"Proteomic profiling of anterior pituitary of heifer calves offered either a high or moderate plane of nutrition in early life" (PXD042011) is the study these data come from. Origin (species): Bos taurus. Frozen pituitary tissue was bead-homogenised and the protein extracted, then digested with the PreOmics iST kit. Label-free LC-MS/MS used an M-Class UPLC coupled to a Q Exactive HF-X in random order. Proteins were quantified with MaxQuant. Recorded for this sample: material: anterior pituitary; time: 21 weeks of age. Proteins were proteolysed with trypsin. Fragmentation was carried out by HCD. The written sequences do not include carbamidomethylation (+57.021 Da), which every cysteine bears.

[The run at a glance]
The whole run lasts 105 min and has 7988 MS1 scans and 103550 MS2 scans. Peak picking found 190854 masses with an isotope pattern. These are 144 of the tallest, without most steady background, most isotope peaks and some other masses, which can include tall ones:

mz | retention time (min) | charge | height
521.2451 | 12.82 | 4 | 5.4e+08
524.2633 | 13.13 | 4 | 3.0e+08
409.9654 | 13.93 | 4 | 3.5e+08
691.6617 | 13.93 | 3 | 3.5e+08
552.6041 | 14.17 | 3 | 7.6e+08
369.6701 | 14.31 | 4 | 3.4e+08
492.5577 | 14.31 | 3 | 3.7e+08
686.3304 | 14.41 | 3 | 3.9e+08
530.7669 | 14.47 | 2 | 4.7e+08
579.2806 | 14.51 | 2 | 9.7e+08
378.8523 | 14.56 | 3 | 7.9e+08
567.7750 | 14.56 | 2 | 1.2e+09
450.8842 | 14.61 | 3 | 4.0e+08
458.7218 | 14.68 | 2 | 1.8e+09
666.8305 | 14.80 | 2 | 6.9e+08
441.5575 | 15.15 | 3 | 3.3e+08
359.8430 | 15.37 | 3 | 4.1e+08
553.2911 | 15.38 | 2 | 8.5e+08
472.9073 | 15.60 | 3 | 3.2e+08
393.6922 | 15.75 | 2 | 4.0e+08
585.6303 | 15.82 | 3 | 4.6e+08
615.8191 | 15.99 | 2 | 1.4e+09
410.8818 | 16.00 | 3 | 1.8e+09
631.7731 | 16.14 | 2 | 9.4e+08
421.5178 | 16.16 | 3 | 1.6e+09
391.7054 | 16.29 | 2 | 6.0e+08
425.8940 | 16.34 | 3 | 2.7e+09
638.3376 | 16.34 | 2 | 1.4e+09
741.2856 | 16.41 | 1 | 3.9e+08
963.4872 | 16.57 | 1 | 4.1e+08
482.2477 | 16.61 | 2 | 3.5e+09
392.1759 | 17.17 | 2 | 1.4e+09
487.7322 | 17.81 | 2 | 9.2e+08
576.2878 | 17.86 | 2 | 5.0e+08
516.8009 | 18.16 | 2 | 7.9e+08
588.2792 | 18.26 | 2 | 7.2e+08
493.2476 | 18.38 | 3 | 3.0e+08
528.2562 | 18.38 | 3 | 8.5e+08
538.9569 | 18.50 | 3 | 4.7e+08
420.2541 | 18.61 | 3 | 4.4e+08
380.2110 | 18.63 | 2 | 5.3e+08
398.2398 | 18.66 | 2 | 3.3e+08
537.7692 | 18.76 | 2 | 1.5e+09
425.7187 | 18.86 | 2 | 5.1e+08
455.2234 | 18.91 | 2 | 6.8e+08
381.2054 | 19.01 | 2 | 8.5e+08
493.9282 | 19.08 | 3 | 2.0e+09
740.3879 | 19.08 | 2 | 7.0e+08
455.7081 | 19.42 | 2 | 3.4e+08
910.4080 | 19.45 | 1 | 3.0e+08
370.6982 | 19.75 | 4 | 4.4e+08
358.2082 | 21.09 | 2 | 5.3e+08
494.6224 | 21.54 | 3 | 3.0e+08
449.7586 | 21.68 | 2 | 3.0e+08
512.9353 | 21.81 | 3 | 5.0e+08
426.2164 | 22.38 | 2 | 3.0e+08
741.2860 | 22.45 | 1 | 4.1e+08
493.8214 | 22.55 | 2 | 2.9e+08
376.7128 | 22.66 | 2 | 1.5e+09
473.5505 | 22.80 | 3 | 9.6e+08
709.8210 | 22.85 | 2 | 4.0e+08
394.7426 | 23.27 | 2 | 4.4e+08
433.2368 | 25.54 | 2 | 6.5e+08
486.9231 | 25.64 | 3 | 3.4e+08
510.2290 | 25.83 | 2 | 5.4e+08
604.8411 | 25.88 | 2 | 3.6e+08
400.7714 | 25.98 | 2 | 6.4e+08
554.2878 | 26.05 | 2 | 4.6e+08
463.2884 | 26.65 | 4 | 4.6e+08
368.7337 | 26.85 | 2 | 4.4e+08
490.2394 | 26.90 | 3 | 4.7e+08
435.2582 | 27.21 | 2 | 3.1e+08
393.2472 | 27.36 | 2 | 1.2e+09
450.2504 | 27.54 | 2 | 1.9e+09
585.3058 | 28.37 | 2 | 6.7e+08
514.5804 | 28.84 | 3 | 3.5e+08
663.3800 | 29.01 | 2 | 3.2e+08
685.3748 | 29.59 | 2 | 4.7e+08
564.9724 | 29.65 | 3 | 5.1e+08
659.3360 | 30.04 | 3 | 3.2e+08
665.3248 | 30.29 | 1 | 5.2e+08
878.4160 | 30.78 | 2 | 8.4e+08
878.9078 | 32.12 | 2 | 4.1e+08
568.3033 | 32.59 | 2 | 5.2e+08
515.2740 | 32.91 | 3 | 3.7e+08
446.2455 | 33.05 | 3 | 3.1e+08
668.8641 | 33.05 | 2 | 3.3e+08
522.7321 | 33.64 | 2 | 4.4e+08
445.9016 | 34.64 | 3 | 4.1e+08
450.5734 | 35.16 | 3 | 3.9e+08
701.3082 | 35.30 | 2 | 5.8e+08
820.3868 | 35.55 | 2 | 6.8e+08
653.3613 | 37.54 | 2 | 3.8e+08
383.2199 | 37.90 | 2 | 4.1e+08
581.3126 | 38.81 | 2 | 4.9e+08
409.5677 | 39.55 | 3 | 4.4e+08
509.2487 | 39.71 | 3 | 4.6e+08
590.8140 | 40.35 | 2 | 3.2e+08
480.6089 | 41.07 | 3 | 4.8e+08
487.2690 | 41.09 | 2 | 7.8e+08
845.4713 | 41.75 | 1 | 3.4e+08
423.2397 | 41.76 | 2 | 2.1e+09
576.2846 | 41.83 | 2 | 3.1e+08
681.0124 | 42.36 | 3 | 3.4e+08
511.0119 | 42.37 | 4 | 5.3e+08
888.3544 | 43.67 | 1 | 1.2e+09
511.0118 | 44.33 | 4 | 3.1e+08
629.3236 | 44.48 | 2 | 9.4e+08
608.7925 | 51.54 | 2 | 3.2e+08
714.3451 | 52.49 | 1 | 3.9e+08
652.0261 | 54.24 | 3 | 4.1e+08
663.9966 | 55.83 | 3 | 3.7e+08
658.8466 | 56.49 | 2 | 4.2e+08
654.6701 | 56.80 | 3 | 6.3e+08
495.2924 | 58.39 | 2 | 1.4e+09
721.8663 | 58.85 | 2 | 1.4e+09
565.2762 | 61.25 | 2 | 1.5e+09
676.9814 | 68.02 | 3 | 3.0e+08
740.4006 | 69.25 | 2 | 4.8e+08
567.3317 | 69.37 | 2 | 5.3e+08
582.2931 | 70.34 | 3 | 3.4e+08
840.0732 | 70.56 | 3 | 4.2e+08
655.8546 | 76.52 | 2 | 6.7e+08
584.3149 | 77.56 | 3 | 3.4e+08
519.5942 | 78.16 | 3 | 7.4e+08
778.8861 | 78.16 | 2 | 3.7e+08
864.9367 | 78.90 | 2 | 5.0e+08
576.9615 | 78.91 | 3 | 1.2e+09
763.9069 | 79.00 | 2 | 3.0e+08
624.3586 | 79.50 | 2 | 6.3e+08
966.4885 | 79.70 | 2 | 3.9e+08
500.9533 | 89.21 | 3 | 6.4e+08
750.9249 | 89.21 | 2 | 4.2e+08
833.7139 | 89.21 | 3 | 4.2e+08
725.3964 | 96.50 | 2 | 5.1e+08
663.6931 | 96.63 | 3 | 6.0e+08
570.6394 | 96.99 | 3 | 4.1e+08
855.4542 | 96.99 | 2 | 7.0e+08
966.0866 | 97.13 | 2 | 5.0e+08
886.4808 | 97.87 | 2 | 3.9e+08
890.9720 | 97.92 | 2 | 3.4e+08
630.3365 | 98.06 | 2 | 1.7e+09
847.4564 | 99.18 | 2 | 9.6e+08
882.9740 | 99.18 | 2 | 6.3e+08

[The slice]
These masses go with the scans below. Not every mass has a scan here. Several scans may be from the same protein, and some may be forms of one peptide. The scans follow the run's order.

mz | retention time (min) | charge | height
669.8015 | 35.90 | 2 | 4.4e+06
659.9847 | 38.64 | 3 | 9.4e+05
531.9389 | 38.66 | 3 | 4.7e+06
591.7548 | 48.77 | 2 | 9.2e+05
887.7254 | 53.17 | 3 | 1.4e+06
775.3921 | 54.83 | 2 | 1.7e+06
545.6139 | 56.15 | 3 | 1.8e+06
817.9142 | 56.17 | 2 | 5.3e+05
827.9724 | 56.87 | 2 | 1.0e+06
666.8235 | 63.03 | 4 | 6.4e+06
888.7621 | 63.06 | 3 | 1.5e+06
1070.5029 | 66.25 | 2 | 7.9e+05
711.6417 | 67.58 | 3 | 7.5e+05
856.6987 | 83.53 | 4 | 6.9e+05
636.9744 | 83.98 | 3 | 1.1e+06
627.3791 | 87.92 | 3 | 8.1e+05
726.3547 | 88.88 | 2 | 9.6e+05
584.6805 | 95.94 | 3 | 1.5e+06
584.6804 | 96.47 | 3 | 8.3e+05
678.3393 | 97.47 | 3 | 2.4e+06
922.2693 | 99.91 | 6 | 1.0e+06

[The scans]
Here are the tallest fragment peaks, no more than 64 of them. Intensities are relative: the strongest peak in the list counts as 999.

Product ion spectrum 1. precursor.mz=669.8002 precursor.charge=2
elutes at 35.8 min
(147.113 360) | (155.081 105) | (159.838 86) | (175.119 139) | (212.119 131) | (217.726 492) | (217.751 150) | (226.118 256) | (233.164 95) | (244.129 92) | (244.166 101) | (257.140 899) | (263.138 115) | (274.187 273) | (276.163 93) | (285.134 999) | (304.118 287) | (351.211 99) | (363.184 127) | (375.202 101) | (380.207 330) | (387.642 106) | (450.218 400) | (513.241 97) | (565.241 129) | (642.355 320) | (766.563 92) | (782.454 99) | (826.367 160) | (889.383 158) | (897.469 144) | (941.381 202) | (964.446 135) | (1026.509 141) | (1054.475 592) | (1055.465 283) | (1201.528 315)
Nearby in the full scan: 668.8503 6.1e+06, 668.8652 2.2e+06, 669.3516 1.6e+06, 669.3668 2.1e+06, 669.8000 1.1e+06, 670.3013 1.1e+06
Best match: HFLDNFDSSEK
Assignment confidence: 99%
Protein: Calcyphosin (CAPS, Q0VCC0)
Peak annotations: 147.113 (y1 +K), 363.184 (y3 +SE), 450.218 (y4 +S), 565.241 (y5 +D), 826.367 (y7 +NF), 941.381 (y8 +D), 1054.475 (y9 +L), 1201.528 (y10 +F), 285.134 (b2 +HF), 513.241 (b4 +LD), 889.383 (b7 +NFD), 380.207 (b3-H2O), 257.140 (a2)

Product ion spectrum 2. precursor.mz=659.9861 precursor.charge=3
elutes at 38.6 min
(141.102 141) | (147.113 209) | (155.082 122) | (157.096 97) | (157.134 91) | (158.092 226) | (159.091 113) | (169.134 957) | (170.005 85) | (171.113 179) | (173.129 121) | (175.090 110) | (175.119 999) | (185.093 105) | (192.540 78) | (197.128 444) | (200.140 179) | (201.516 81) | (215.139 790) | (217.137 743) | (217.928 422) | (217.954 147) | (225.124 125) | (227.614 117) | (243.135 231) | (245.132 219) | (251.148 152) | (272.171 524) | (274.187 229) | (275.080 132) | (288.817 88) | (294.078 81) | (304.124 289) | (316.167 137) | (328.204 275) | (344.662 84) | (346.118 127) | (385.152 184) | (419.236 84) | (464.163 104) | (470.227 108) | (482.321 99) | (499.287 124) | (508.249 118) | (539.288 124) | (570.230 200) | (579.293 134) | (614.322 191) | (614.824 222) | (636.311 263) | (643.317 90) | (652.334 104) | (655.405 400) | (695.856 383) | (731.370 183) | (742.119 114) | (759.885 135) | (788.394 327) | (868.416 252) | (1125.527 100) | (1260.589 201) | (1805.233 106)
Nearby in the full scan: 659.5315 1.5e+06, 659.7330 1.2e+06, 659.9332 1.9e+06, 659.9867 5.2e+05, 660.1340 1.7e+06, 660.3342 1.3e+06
Best match: EICNAYTELNDPVRQR
Assignment confidence: 99%
Protein: Lysine--tRNA ligase (KARS1, F1MMK8)
Peak annotations: 175.119 (y1 +R), 655.405 (y5), 328.204 (y5++), 499.287 (y8++ +LND), 614.322 (y10++ +TE), 695.856 (y11++ +Y), 731.370 (y12++ +A), 788.394 (y13++ +N), 868.416 (y14++ +C), 243.135 (b2 +EI), 158.092 (y1-NH3), 225.124 (b2-H2O), 385.152 (b3-H2O), 570.230 (b5-H2O), 215.139 (a2), 346.118 (CNA internal), 614.824 (y10++ isotope)

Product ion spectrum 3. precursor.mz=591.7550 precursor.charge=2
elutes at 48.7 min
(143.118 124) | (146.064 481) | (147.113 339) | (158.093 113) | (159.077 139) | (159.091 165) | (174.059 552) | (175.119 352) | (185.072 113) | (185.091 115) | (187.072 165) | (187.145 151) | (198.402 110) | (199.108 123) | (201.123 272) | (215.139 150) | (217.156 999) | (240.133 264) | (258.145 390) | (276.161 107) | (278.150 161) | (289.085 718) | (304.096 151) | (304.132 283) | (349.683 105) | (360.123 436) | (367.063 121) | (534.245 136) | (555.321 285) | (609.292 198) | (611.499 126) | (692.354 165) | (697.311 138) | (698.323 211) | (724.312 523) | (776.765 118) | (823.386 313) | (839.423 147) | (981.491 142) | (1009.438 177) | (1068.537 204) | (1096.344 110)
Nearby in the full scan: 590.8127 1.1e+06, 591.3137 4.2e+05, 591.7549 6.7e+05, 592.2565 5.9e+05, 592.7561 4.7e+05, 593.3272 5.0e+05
Best match: [+42.0106]-MDAVDTTMEK
Assignment confidence: 99%
Protein: Calcyphosin (CAPS, Q0VCC0)
Peak annotations: 147.113 (y1 +K), 609.292 (y5), 724.312 (y6 +D), 823.386 (y7 +V), 1009.438 (y9 +DA), 174.059 (b1 +[+42.0106]-M), 289.085 (b2 +D), 360.123 (b3 +A), 258.145 (y2-H2O), 146.064 (a1), 159.077 (DA-CO internal), 187.072 (DA internal)

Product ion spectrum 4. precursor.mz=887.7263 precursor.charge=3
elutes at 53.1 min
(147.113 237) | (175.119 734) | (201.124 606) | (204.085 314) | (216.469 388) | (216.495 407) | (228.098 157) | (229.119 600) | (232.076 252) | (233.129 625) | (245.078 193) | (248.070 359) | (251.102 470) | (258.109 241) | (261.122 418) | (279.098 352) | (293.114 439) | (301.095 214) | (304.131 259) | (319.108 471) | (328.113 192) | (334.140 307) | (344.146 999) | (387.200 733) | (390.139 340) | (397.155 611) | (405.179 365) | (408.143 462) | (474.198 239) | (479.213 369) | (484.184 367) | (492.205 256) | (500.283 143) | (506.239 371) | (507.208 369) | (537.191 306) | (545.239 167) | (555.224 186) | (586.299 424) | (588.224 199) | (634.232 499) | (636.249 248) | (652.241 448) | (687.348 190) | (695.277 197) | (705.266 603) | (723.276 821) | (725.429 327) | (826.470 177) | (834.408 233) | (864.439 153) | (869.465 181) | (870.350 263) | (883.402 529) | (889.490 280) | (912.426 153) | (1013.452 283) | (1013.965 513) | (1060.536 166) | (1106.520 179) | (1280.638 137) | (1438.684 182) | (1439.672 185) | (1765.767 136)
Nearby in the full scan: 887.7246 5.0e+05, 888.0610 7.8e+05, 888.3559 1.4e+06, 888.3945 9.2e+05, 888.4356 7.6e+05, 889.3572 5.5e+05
Best match: VEDYEPYPDDGTGYGDYPKLPDR
Assignment confidence: 99%
Protein: NADH dehydrogenase [ubiquinone] 1 beta subcomplex subunit 8, mitochondrial (NDUFB8, Q02372)
Peak annotations: 175.119 (y1 +R), 387.200 (y3 +PD), 500.283 (y4 +L), 725.429 (y6 +PK), 1060.536 (y9 +GDY), 1280.638 (y11 +GY), 1438.684 (y13 +GT), 883.402 (y16++ +PDD), 1013.452 (y18++ +PY), 229.119 (b2 +VE), 344.146 (b3 +D), 507.208 (b4 +Y), 636.249 (b5 +E), 201.124 (a2), 479.213 (a4), 328.113 (PDD internal), 408.143 (EDY internal)

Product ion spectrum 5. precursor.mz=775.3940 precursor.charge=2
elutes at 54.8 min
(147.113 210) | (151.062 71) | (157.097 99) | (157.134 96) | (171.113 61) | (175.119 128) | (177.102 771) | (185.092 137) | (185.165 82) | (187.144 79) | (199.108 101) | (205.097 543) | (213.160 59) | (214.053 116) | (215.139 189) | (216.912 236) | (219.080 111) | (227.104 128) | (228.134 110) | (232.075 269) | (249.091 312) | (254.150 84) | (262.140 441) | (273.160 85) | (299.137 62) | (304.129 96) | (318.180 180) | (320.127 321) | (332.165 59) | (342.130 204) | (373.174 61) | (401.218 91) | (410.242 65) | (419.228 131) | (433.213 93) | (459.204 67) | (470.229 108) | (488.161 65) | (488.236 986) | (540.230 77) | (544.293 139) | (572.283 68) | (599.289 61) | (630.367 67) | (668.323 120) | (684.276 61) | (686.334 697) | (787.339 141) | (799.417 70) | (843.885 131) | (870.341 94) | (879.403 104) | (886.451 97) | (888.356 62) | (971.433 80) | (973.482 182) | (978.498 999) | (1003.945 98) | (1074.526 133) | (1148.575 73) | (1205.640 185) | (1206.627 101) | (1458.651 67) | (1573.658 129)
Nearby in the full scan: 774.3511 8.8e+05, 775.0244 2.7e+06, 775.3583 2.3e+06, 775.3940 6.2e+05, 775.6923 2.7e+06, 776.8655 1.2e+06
Best match: ACLGGLPSNAYSAIR
Assignment confidence: 90%
Protein: Cathepsin F (CTSF, Q0VCU3)
Peak annotations: 175.119 (y1 +R), 978.498 (y9), 1205.640 (y12 +GGL), 232.075 (b2 +AC), 459.204 (b5 +LGG), 572.283 (b6 +L), 544.293 (a6)
Apparently also in the isolation window: GFITM[+15.9949]ALNSCHTSSLPTPEDK/3 at m/z 774.70, with 147.113 (y1), 205.097 (b2), 262.140 (y2), 318.180 (b3), 419.228 (b4), 488.236 (y4), 686.334 (y6), 799.417 (y7), 886.451 (y8), 973.482 (y9), 1074.526 (y10), 1458.651 (y13)

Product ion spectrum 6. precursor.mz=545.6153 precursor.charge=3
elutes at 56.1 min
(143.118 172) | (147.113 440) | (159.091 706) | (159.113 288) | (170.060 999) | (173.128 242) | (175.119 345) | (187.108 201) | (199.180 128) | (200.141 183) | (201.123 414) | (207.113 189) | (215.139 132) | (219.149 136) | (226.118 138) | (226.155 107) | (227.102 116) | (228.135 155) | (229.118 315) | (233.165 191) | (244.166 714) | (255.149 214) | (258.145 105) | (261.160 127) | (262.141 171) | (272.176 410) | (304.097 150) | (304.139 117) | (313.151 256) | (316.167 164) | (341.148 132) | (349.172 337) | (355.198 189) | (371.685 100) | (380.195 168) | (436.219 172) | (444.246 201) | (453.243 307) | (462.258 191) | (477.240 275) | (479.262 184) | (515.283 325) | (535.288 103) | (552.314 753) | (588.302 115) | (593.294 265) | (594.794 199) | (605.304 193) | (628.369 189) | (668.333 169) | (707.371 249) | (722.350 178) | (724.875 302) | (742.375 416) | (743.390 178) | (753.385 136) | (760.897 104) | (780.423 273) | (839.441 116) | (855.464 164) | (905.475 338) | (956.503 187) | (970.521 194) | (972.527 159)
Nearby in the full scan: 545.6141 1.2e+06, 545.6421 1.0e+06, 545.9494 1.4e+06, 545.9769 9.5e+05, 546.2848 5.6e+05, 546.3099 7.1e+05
Best match: VSFLTMTLHQGGSTR
Assignment confidence: 99%
Protein: Phosphatidylinositol-glycan-specific phospholipase D (GPLD1, P80109)
Peak annotations: 175.119 (y1 +R), 477.240 (y5), 605.304 (y6 +Q), 371.685 (y7++ +H), 956.503 (y9 +TL), 594.794 (y11++ +TM), 724.875 (y13++ +FL), 187.108 (b2 +VS), 316.167 (b3-H2O), 722.350 (b14-NH3++), 159.113 (a2)

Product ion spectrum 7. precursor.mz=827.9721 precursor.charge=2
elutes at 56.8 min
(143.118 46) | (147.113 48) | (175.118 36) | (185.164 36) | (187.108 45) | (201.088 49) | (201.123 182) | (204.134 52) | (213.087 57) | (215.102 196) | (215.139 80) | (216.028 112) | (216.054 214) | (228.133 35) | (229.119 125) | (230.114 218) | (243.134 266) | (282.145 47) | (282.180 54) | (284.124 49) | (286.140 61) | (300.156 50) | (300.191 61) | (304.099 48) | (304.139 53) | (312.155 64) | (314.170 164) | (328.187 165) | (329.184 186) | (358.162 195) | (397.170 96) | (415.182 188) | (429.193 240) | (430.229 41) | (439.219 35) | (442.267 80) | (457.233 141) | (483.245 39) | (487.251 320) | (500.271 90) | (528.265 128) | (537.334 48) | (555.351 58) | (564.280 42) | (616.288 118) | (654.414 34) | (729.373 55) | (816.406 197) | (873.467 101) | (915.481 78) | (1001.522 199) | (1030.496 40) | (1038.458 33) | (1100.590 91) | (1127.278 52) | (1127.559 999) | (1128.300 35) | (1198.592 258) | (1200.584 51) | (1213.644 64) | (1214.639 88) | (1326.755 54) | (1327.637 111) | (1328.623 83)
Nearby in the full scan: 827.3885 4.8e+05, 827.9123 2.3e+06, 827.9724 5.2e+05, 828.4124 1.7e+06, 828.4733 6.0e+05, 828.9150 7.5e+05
Best match: TQVLLVGAPTQDVVSK
Assignment confidence: 90%
Protein: Phosphatidylinositol-glycan-specific phospholipase D (GPLD1, P80109)
Peak annotations: 147.113 (y1 +K), 873.467 (y8), 1001.522 (y10 +GA), 1100.590 (y11 +V), 1326.755 (y13 +LL), 230.114 (b2 +TQ), 329.184 (b3 +V), 442.267 (b4 +L), 555.351 (b5 +L), 654.414 (b6 +V), 213.087 (b2-NH3), 312.155 (b3-NH3), 537.334 (b5-H2O)
Apparently also in the isolation window: VDIEAPDVSLEGPEGK/2 at m/z 827.91, with 204.134 (y2), 215.102 (b2), 328.187 (b3), 430.229 (y4), 457.233 (b4), 487.251 (y5), 528.265 (b5), 729.373 (y7), 816.406 (y8), 915.481 (y9), 1127.559 (y11), 1198.592 (y12), 1327.637 (y13)

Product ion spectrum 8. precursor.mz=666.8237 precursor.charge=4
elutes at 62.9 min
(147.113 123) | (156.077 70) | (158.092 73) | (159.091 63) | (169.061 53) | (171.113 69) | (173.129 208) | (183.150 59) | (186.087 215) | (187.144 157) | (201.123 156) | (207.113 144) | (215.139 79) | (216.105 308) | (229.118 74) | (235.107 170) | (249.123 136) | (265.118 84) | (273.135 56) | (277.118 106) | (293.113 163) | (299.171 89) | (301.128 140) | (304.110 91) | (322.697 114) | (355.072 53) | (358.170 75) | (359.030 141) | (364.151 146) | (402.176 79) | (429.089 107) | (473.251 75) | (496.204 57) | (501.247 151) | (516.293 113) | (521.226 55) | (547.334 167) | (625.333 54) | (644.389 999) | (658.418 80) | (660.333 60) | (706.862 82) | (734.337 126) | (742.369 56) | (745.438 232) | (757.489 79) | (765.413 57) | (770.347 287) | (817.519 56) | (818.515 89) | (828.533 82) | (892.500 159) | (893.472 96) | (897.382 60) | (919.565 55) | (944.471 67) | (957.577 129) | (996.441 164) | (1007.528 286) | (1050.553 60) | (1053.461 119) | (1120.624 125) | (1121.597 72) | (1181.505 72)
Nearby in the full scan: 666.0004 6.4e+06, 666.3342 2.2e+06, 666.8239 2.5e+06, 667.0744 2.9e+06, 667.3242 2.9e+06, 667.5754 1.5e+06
Best match: VTYHPDGPEGQAYEIDFTPPFRK
Assignment confidence: 99%
Protein: Lysine--tRNA ligase (KARS1, F1MMK8)
Peak annotations: 147.113 (y1 +K), 547.334 (y4 +PFR), 644.389 (y5 +P), 322.697 (y5++), 745.438 (y6 +T), 892.500 (y7 +F), 1007.528 (y8 +D), 1120.624 (y9 +I), 625.333 (y10++ +E), 706.862 (y11++ +Y), 201.123 (b2 +VT), 501.247 (b4 +YH), 770.347 (b7 +PDG), 996.441 (b9 +PE), 1053.461 (b10 +G), 173.129 (a2), 473.251 (a4), 158.092 (GQ-CO internal), 186.087 (GQ internal), 207.113 (AY-CO internal), 229.118 (ID internal), 235.107 (AY internal), 249.123 (FT internal), 265.118 (TY internal), 273.135 (YH-CO internal), 293.113 (YE internal), 301.128 (YH internal), 364.151 (AYE internal), 402.176 (TYH internal), 496.204 (PDGPE internal), 521.226 (YEID internal)

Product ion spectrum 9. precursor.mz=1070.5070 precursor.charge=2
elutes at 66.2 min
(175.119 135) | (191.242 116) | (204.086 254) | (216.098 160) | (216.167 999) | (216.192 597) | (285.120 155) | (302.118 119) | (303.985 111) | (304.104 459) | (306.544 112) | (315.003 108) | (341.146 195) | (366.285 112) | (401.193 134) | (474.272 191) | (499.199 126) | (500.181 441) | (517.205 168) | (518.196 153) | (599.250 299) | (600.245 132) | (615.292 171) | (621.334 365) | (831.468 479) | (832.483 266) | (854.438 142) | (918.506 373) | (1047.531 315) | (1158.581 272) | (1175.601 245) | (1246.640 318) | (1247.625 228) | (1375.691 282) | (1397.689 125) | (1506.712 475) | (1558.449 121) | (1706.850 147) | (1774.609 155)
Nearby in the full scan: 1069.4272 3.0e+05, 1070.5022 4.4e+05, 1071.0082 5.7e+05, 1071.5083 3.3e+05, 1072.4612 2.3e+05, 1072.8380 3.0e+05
Best match: QSSMTVMEAQESPLFNNVK
Assignment confidence: 99%
Protein: Vacuolar protein-sorting-associated protein 25 (VPS25, Q5E9A6)
Peak annotations: 474.272 (y4), 621.334 (y5 +F), 831.468 (y7 +PL), 918.506 (y8 +S), 1047.531 (y9 +E), 1175.601 (y10 +Q), 1246.640 (y11 +A), 1375.691 (y12 +E), 1506.712 (y13 +M), 1706.850 (y15 +TV), 216.098 (b2 +QS), 1158.581 (y10-NH3), 285.120 (b3-H2O), 517.205 (b5-H2O), 518.196 (b5-NH3)

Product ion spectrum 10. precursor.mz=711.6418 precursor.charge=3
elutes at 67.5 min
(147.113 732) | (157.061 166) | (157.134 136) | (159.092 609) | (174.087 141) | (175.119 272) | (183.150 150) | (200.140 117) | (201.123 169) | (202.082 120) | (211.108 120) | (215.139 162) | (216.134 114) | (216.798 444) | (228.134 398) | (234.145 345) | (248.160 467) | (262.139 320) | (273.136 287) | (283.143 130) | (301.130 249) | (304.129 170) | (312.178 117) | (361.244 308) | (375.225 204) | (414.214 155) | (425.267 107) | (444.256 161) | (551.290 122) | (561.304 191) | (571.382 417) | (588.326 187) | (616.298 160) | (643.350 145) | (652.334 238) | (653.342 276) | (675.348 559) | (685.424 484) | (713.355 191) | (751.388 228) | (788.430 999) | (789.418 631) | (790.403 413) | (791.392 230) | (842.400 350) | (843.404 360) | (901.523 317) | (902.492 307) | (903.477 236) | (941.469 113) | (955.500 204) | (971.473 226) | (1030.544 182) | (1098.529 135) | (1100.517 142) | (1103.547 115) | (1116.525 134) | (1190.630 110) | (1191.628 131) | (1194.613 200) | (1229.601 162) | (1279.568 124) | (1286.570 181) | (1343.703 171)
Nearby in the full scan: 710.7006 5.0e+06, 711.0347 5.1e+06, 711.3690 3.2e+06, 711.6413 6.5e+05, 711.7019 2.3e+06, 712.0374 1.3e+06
Best match: NSWGTDWGEEGYYYLHR
Assignment confidence: 90%
Protein: Cathepsin F (CTSF, Q0VCU3)
Peak annotations: 175.119 (y1 +R), 312.178 (y2 +H), 425.267 (y3 +L), 588.326 (y4 +Y), 751.388 (y5 +Y), 971.473 (y7 +GY), 1100.517 (y8 +E), 1286.570 (y10 +GE), 202.082 (b2 +NS), 174.087 (a2), 159.092 (imm(W))

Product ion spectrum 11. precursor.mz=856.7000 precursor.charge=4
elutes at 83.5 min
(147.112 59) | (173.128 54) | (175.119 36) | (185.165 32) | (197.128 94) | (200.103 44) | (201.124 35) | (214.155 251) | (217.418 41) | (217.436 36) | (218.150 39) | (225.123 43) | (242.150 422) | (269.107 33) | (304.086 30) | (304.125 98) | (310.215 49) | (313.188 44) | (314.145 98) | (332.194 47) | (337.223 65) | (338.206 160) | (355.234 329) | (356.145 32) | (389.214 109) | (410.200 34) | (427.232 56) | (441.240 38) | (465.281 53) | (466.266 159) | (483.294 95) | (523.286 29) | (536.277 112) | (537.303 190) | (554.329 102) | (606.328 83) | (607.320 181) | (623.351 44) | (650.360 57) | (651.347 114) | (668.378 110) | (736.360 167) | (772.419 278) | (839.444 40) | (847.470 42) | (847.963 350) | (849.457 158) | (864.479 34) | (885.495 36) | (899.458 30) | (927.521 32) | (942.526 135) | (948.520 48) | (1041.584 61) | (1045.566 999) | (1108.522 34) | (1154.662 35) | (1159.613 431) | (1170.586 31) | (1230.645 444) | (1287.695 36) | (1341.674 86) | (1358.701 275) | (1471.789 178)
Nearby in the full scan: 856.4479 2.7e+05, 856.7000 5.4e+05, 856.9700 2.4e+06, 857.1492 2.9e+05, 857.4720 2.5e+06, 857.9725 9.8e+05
Best match: QHLASIYEKEEDWRNAAQVLVGIPLETGQK picked at isotope +1
Assignment confidence: 90%
Protein: COP9 signalosome complex subunit 4 (COPS4, Q3SZA0)
Peak annotations: 147.112 (y1 +K), 332.194 (y3 +GQ), 772.419 (y7), 885.495 (y8 +I), 942.526 (y9 +G), 1041.584 (y10 +V), 1154.662 (y11 +L), 650.360 (b6)

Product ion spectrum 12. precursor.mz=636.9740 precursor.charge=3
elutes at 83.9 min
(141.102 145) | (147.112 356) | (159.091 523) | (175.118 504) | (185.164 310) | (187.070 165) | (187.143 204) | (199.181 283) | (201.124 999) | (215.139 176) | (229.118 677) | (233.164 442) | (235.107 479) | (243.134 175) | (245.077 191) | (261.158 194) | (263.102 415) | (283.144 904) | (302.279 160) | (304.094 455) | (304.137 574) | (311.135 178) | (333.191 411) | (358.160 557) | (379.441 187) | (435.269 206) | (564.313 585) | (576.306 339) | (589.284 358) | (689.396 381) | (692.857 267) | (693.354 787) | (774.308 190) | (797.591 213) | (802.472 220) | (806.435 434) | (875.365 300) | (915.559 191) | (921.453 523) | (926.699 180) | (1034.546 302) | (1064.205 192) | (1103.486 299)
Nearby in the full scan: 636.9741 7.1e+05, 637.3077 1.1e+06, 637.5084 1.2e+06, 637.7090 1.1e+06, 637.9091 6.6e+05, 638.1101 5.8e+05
Best match: WDRDGSGTLDLEEFLR
Assignment confidence: 99%
Protein: Calcyphosin (CAPS, Q0VCC0)
Peak annotations: 175.118 (y1 +R), 435.269 (y3 +FL), 564.313 (y4 +E), 693.354 (y5 +E), 806.435 (y6 +L), 921.453 (y7 +D), 1034.546 (y8 +L), 774.308 (b7), 875.365 (b8 +T), 1103.486 (b10 +LD), 358.160 (DLE internal), 159.091 (imm(W))

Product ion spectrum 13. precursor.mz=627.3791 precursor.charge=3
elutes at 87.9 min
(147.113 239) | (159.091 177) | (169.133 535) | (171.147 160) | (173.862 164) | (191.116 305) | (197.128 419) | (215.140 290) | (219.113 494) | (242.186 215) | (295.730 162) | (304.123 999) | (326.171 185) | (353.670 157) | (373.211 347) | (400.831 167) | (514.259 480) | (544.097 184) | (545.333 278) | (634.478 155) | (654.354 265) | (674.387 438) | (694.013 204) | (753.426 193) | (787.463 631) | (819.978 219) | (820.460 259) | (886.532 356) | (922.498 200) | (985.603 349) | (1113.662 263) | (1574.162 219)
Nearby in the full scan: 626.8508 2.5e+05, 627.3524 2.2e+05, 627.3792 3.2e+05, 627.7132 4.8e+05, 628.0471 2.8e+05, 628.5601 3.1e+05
Best match: KLPVESIQVVLEELRK
Assignment confidence: 99%
Protein: Vacuolar protein-sorting-associated protein 25 (VPS25, Q5E9A6)
Peak annotations: 147.113 (y1 +K), 545.333 (y4 +ELR), 674.387 (y5 +E), 787.463 (y6 +L), 886.532 (y7 +V), 985.603 (y8 +V), 1113.662 (y9 +Q), 819.978 (y14++), 242.186 (b2 +KL), 326.171 (PVE internal)

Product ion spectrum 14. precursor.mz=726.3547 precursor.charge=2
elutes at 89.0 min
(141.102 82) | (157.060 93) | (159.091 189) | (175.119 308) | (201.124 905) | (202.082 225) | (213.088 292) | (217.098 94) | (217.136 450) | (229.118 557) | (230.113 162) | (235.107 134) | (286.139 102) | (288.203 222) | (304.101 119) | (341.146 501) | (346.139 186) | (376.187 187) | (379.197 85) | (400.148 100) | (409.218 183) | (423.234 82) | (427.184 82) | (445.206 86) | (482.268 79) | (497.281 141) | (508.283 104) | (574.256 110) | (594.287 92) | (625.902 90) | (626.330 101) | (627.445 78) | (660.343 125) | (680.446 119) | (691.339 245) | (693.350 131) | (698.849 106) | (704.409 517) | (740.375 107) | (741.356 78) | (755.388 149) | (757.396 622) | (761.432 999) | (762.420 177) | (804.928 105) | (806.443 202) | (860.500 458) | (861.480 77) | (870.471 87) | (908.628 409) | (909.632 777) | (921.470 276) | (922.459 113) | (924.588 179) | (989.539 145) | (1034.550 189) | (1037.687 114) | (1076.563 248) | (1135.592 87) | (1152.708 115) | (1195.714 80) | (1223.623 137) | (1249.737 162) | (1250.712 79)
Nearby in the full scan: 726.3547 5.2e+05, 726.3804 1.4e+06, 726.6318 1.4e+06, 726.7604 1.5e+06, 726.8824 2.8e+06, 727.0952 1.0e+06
Relative to scan 12, the neutral mass is about 457.21 Da lighter. The peaks in common include scan 12's y1, y5, y6, y7 and y8.
Best match: DGSGTLDLEEFLR
Assignment confidence: 90%
Protein: Calcyphosin (CAPS, Q0VCC0)
Peak annotations: 175.119 (y1 +R), 288.203 (y2 +L), 693.350 (y5 +EEF), 806.443 (y6 +L), 921.470 (y7 +D), 1034.550 (y8 +L), 1135.592 (y9 +T), 400.148 (b5-H2O), 741.356 (b8-H2O)

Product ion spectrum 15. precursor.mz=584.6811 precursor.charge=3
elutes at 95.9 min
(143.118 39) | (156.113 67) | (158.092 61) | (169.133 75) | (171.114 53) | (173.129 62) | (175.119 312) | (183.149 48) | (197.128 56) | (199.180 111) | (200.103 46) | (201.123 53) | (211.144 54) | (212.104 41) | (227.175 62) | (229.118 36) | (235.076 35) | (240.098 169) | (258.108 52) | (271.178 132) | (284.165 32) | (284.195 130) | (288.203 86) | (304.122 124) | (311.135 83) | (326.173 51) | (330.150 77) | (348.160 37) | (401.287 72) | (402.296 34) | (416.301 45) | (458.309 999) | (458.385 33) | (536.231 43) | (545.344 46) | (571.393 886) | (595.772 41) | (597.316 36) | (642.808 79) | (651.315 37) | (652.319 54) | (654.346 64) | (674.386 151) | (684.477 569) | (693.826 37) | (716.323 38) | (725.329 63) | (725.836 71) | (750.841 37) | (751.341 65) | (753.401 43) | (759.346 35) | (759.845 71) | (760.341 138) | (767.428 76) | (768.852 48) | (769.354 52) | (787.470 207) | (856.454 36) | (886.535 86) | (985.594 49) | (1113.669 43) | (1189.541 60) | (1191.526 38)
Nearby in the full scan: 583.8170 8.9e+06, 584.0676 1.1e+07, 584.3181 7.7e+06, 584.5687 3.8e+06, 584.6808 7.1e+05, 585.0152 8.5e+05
Against scan 13, the neutral mass is about 128.09 Da lighter. The peaks in common include that scan's y4, y5, y6, y7, y8 and y9.
Best match: LPVESIQVVLEELRK
Assignment confidence: 90%
Protein: Vacuolar protein-sorting-associated protein 25 (VPS25, Q5E9A6)
Peak annotations: 416.301 (y3 +LRK), 545.344 (y4 +E), 674.386 (y5 +E), 787.470 (y6 +L), 886.535 (y7 +V), 985.594 (y8 +V), 1113.669 (y9 +Q), 211.144 (b2 +LP), 767.428 (b7), 183.149 (a2)
Apparently also in the isolation window: EQAQQTHHEVLM[+15.9949]SLILGLLR/4 at m/z 583.82, with 175.119 (y1), 258.108 (b2), 288.203 (y2), 401.287 (y3), 458.309 (y4), 571.393 (y5), 684.477 (y6)

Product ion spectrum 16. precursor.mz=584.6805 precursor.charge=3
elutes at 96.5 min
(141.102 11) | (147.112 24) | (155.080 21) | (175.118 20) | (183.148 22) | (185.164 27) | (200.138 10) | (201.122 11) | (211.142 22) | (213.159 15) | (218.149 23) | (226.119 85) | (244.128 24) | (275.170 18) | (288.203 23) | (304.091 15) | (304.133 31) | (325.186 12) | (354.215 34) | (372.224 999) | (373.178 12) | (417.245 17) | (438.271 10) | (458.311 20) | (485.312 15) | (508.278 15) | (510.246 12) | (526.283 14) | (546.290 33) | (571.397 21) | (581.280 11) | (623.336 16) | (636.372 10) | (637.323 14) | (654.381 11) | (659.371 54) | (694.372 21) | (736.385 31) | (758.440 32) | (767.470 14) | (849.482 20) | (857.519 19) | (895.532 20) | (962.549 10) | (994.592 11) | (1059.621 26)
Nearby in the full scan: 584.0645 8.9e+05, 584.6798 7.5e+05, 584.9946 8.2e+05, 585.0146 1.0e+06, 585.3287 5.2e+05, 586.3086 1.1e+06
Against scan 13, the neutral mass is about 128.10 Da lighter. Shifted by that mass: that scan's y4 to 417.245 (y3 here), y5 to 546.290 (y4 here), y6 to 659.371 (y5 here), y7 to 758.440 (y6 here).
Best match: KLPVESIQVVLEELR
Assignment confidence: 99%
Protein: Vacuolar protein-sorting-associated protein 25 (VPS25, Q5E9A6)
Peak annotations: 175.118 (y1 +R), 288.203 (y2 +L), 417.245 (y3 +E), 546.290 (y4 +E), 659.371 (y5 +L), 758.440 (y6 +V), 654.381 (b6), 767.470 (b7 +I), 895.532 (b8 +Q), 994.592 (b9 +V), 211.142 (b4-NH3++), 275.170 (b5-H2O++), 636.372 (b6-H2O)

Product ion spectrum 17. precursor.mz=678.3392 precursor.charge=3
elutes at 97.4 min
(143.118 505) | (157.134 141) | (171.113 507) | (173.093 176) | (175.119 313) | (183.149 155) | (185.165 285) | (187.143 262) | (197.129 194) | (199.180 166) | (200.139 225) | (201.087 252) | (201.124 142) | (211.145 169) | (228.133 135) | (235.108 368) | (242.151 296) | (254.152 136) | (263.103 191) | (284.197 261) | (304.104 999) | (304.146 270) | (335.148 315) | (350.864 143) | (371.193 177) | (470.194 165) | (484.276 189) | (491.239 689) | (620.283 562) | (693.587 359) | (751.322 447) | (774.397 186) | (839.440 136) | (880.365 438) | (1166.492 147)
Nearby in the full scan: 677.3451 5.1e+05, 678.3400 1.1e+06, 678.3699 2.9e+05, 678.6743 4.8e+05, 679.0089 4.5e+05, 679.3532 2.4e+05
Best match: GLAELGLVLDTAEMEGVCR
Assignment confidence: 99%
Protein: Calcyphosin (CAPS, Q0VCC0)
Peak annotations: 175.119 (y1 +R), 335.148 (y2 +C), 491.239 (y4 +GV), 620.283 (y5 +E), 751.322 (y6 +M), 880.365 (y7 +E), 171.113 (b2 +GL), 242.151 (b3 +A), 371.193 (b4 +E), 484.276 (b5 +L), 143.118 (a2), 173.093 (TA internal), 201.087 (AE internal), 284.197 (LGL internal)

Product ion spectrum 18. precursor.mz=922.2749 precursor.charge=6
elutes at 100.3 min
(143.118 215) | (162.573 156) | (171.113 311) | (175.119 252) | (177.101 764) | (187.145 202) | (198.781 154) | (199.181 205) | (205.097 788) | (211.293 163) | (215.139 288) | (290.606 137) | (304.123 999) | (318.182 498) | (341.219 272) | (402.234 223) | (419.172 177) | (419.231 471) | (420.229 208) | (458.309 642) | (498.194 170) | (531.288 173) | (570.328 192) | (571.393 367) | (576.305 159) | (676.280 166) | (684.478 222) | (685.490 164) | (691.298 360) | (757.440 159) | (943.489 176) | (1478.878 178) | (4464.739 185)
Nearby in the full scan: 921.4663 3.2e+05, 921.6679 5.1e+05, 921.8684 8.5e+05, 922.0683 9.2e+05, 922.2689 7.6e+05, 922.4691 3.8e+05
Best match: none found

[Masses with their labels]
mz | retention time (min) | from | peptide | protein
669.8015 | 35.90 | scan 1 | HFLDNFDSSEK | CAPS
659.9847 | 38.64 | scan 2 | EICNAYTELNDPVRQR | KARS1
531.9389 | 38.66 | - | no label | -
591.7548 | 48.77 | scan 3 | [+42.0106]-MDAVDTTMEK | CAPS
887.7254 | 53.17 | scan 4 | VEDYEPYPDDGTGYGDYPKLPDR | NDUFB8
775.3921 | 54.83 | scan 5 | ACLGGLPSNAYSAIR | CTSF
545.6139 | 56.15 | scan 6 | VSFLTMTLHQGGSTR | GPLD1
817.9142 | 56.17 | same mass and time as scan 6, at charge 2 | VSFLTMTLHQGGSTR | GPLD1
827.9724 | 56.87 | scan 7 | TQVLLVGAPTQDVVSK | GPLD1
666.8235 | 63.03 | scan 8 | VTYHPDGPEGQAYEIDFTPPFRK | KARS1
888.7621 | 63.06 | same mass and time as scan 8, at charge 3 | VTYHPDGPEGQAYEIDFTPPFRK | KARS1
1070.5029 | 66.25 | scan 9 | QSSMTVMEAQESPLFNNVK | VPS25
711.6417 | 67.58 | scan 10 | NSWGTDWGEEGYYYLHR | CTSF
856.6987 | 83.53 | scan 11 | QHLASIYEKEEDWRNAAQVLVGIPLETGQK picked at isotope +1 | COPS4
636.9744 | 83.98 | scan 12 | WDRDGSGTLDLEEFLR | CAPS
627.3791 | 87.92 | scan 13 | KLPVESIQVVLEELRK | VPS25
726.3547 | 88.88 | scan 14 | DGSGTLDLEEFLR | CAPS
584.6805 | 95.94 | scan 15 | LPVESIQVVLEELRK | VPS25
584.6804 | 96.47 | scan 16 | KLPVESIQVVLEELR | VPS25
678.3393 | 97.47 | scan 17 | GLAELGLVLDTAEMEGVCR | CAPS
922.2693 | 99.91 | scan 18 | no label | -

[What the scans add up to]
- Scans 1, 3, 12, 14 and 17: 5 peptides of Calcyphosin (CAPS, Q0VCC0). These scans cover residues 1-10, 49-67, 69-84 and 143-153 of its 189 residues.
- Scans 2 and 8: 2 peptides of Lysine--tRNA ligase (KARS1, F1MMK8). These scans cover residues 551-573 and 674-689 of its 777 residues.
- Scans 5 and 10: 2 peptides of Cathepsin F (CTSF, Q0VCU3). These scans cover residues 308-322 and 427-443 of its 460 residues.
- Scans 6 and 7: 2 peptides of Phosphatidylinositol-glycan-specific phospholipase D (GPLD1, P80109). These scans cover residues 662-692 of its 839 residues.
- Scans 9, 13, 15 and 16: 4 peptides of Vacuolar protein-sorting-associated protein 25 (VPS25, Q5E9A6). These scans cover residues 46-64 and 68-83 of its 176 residues.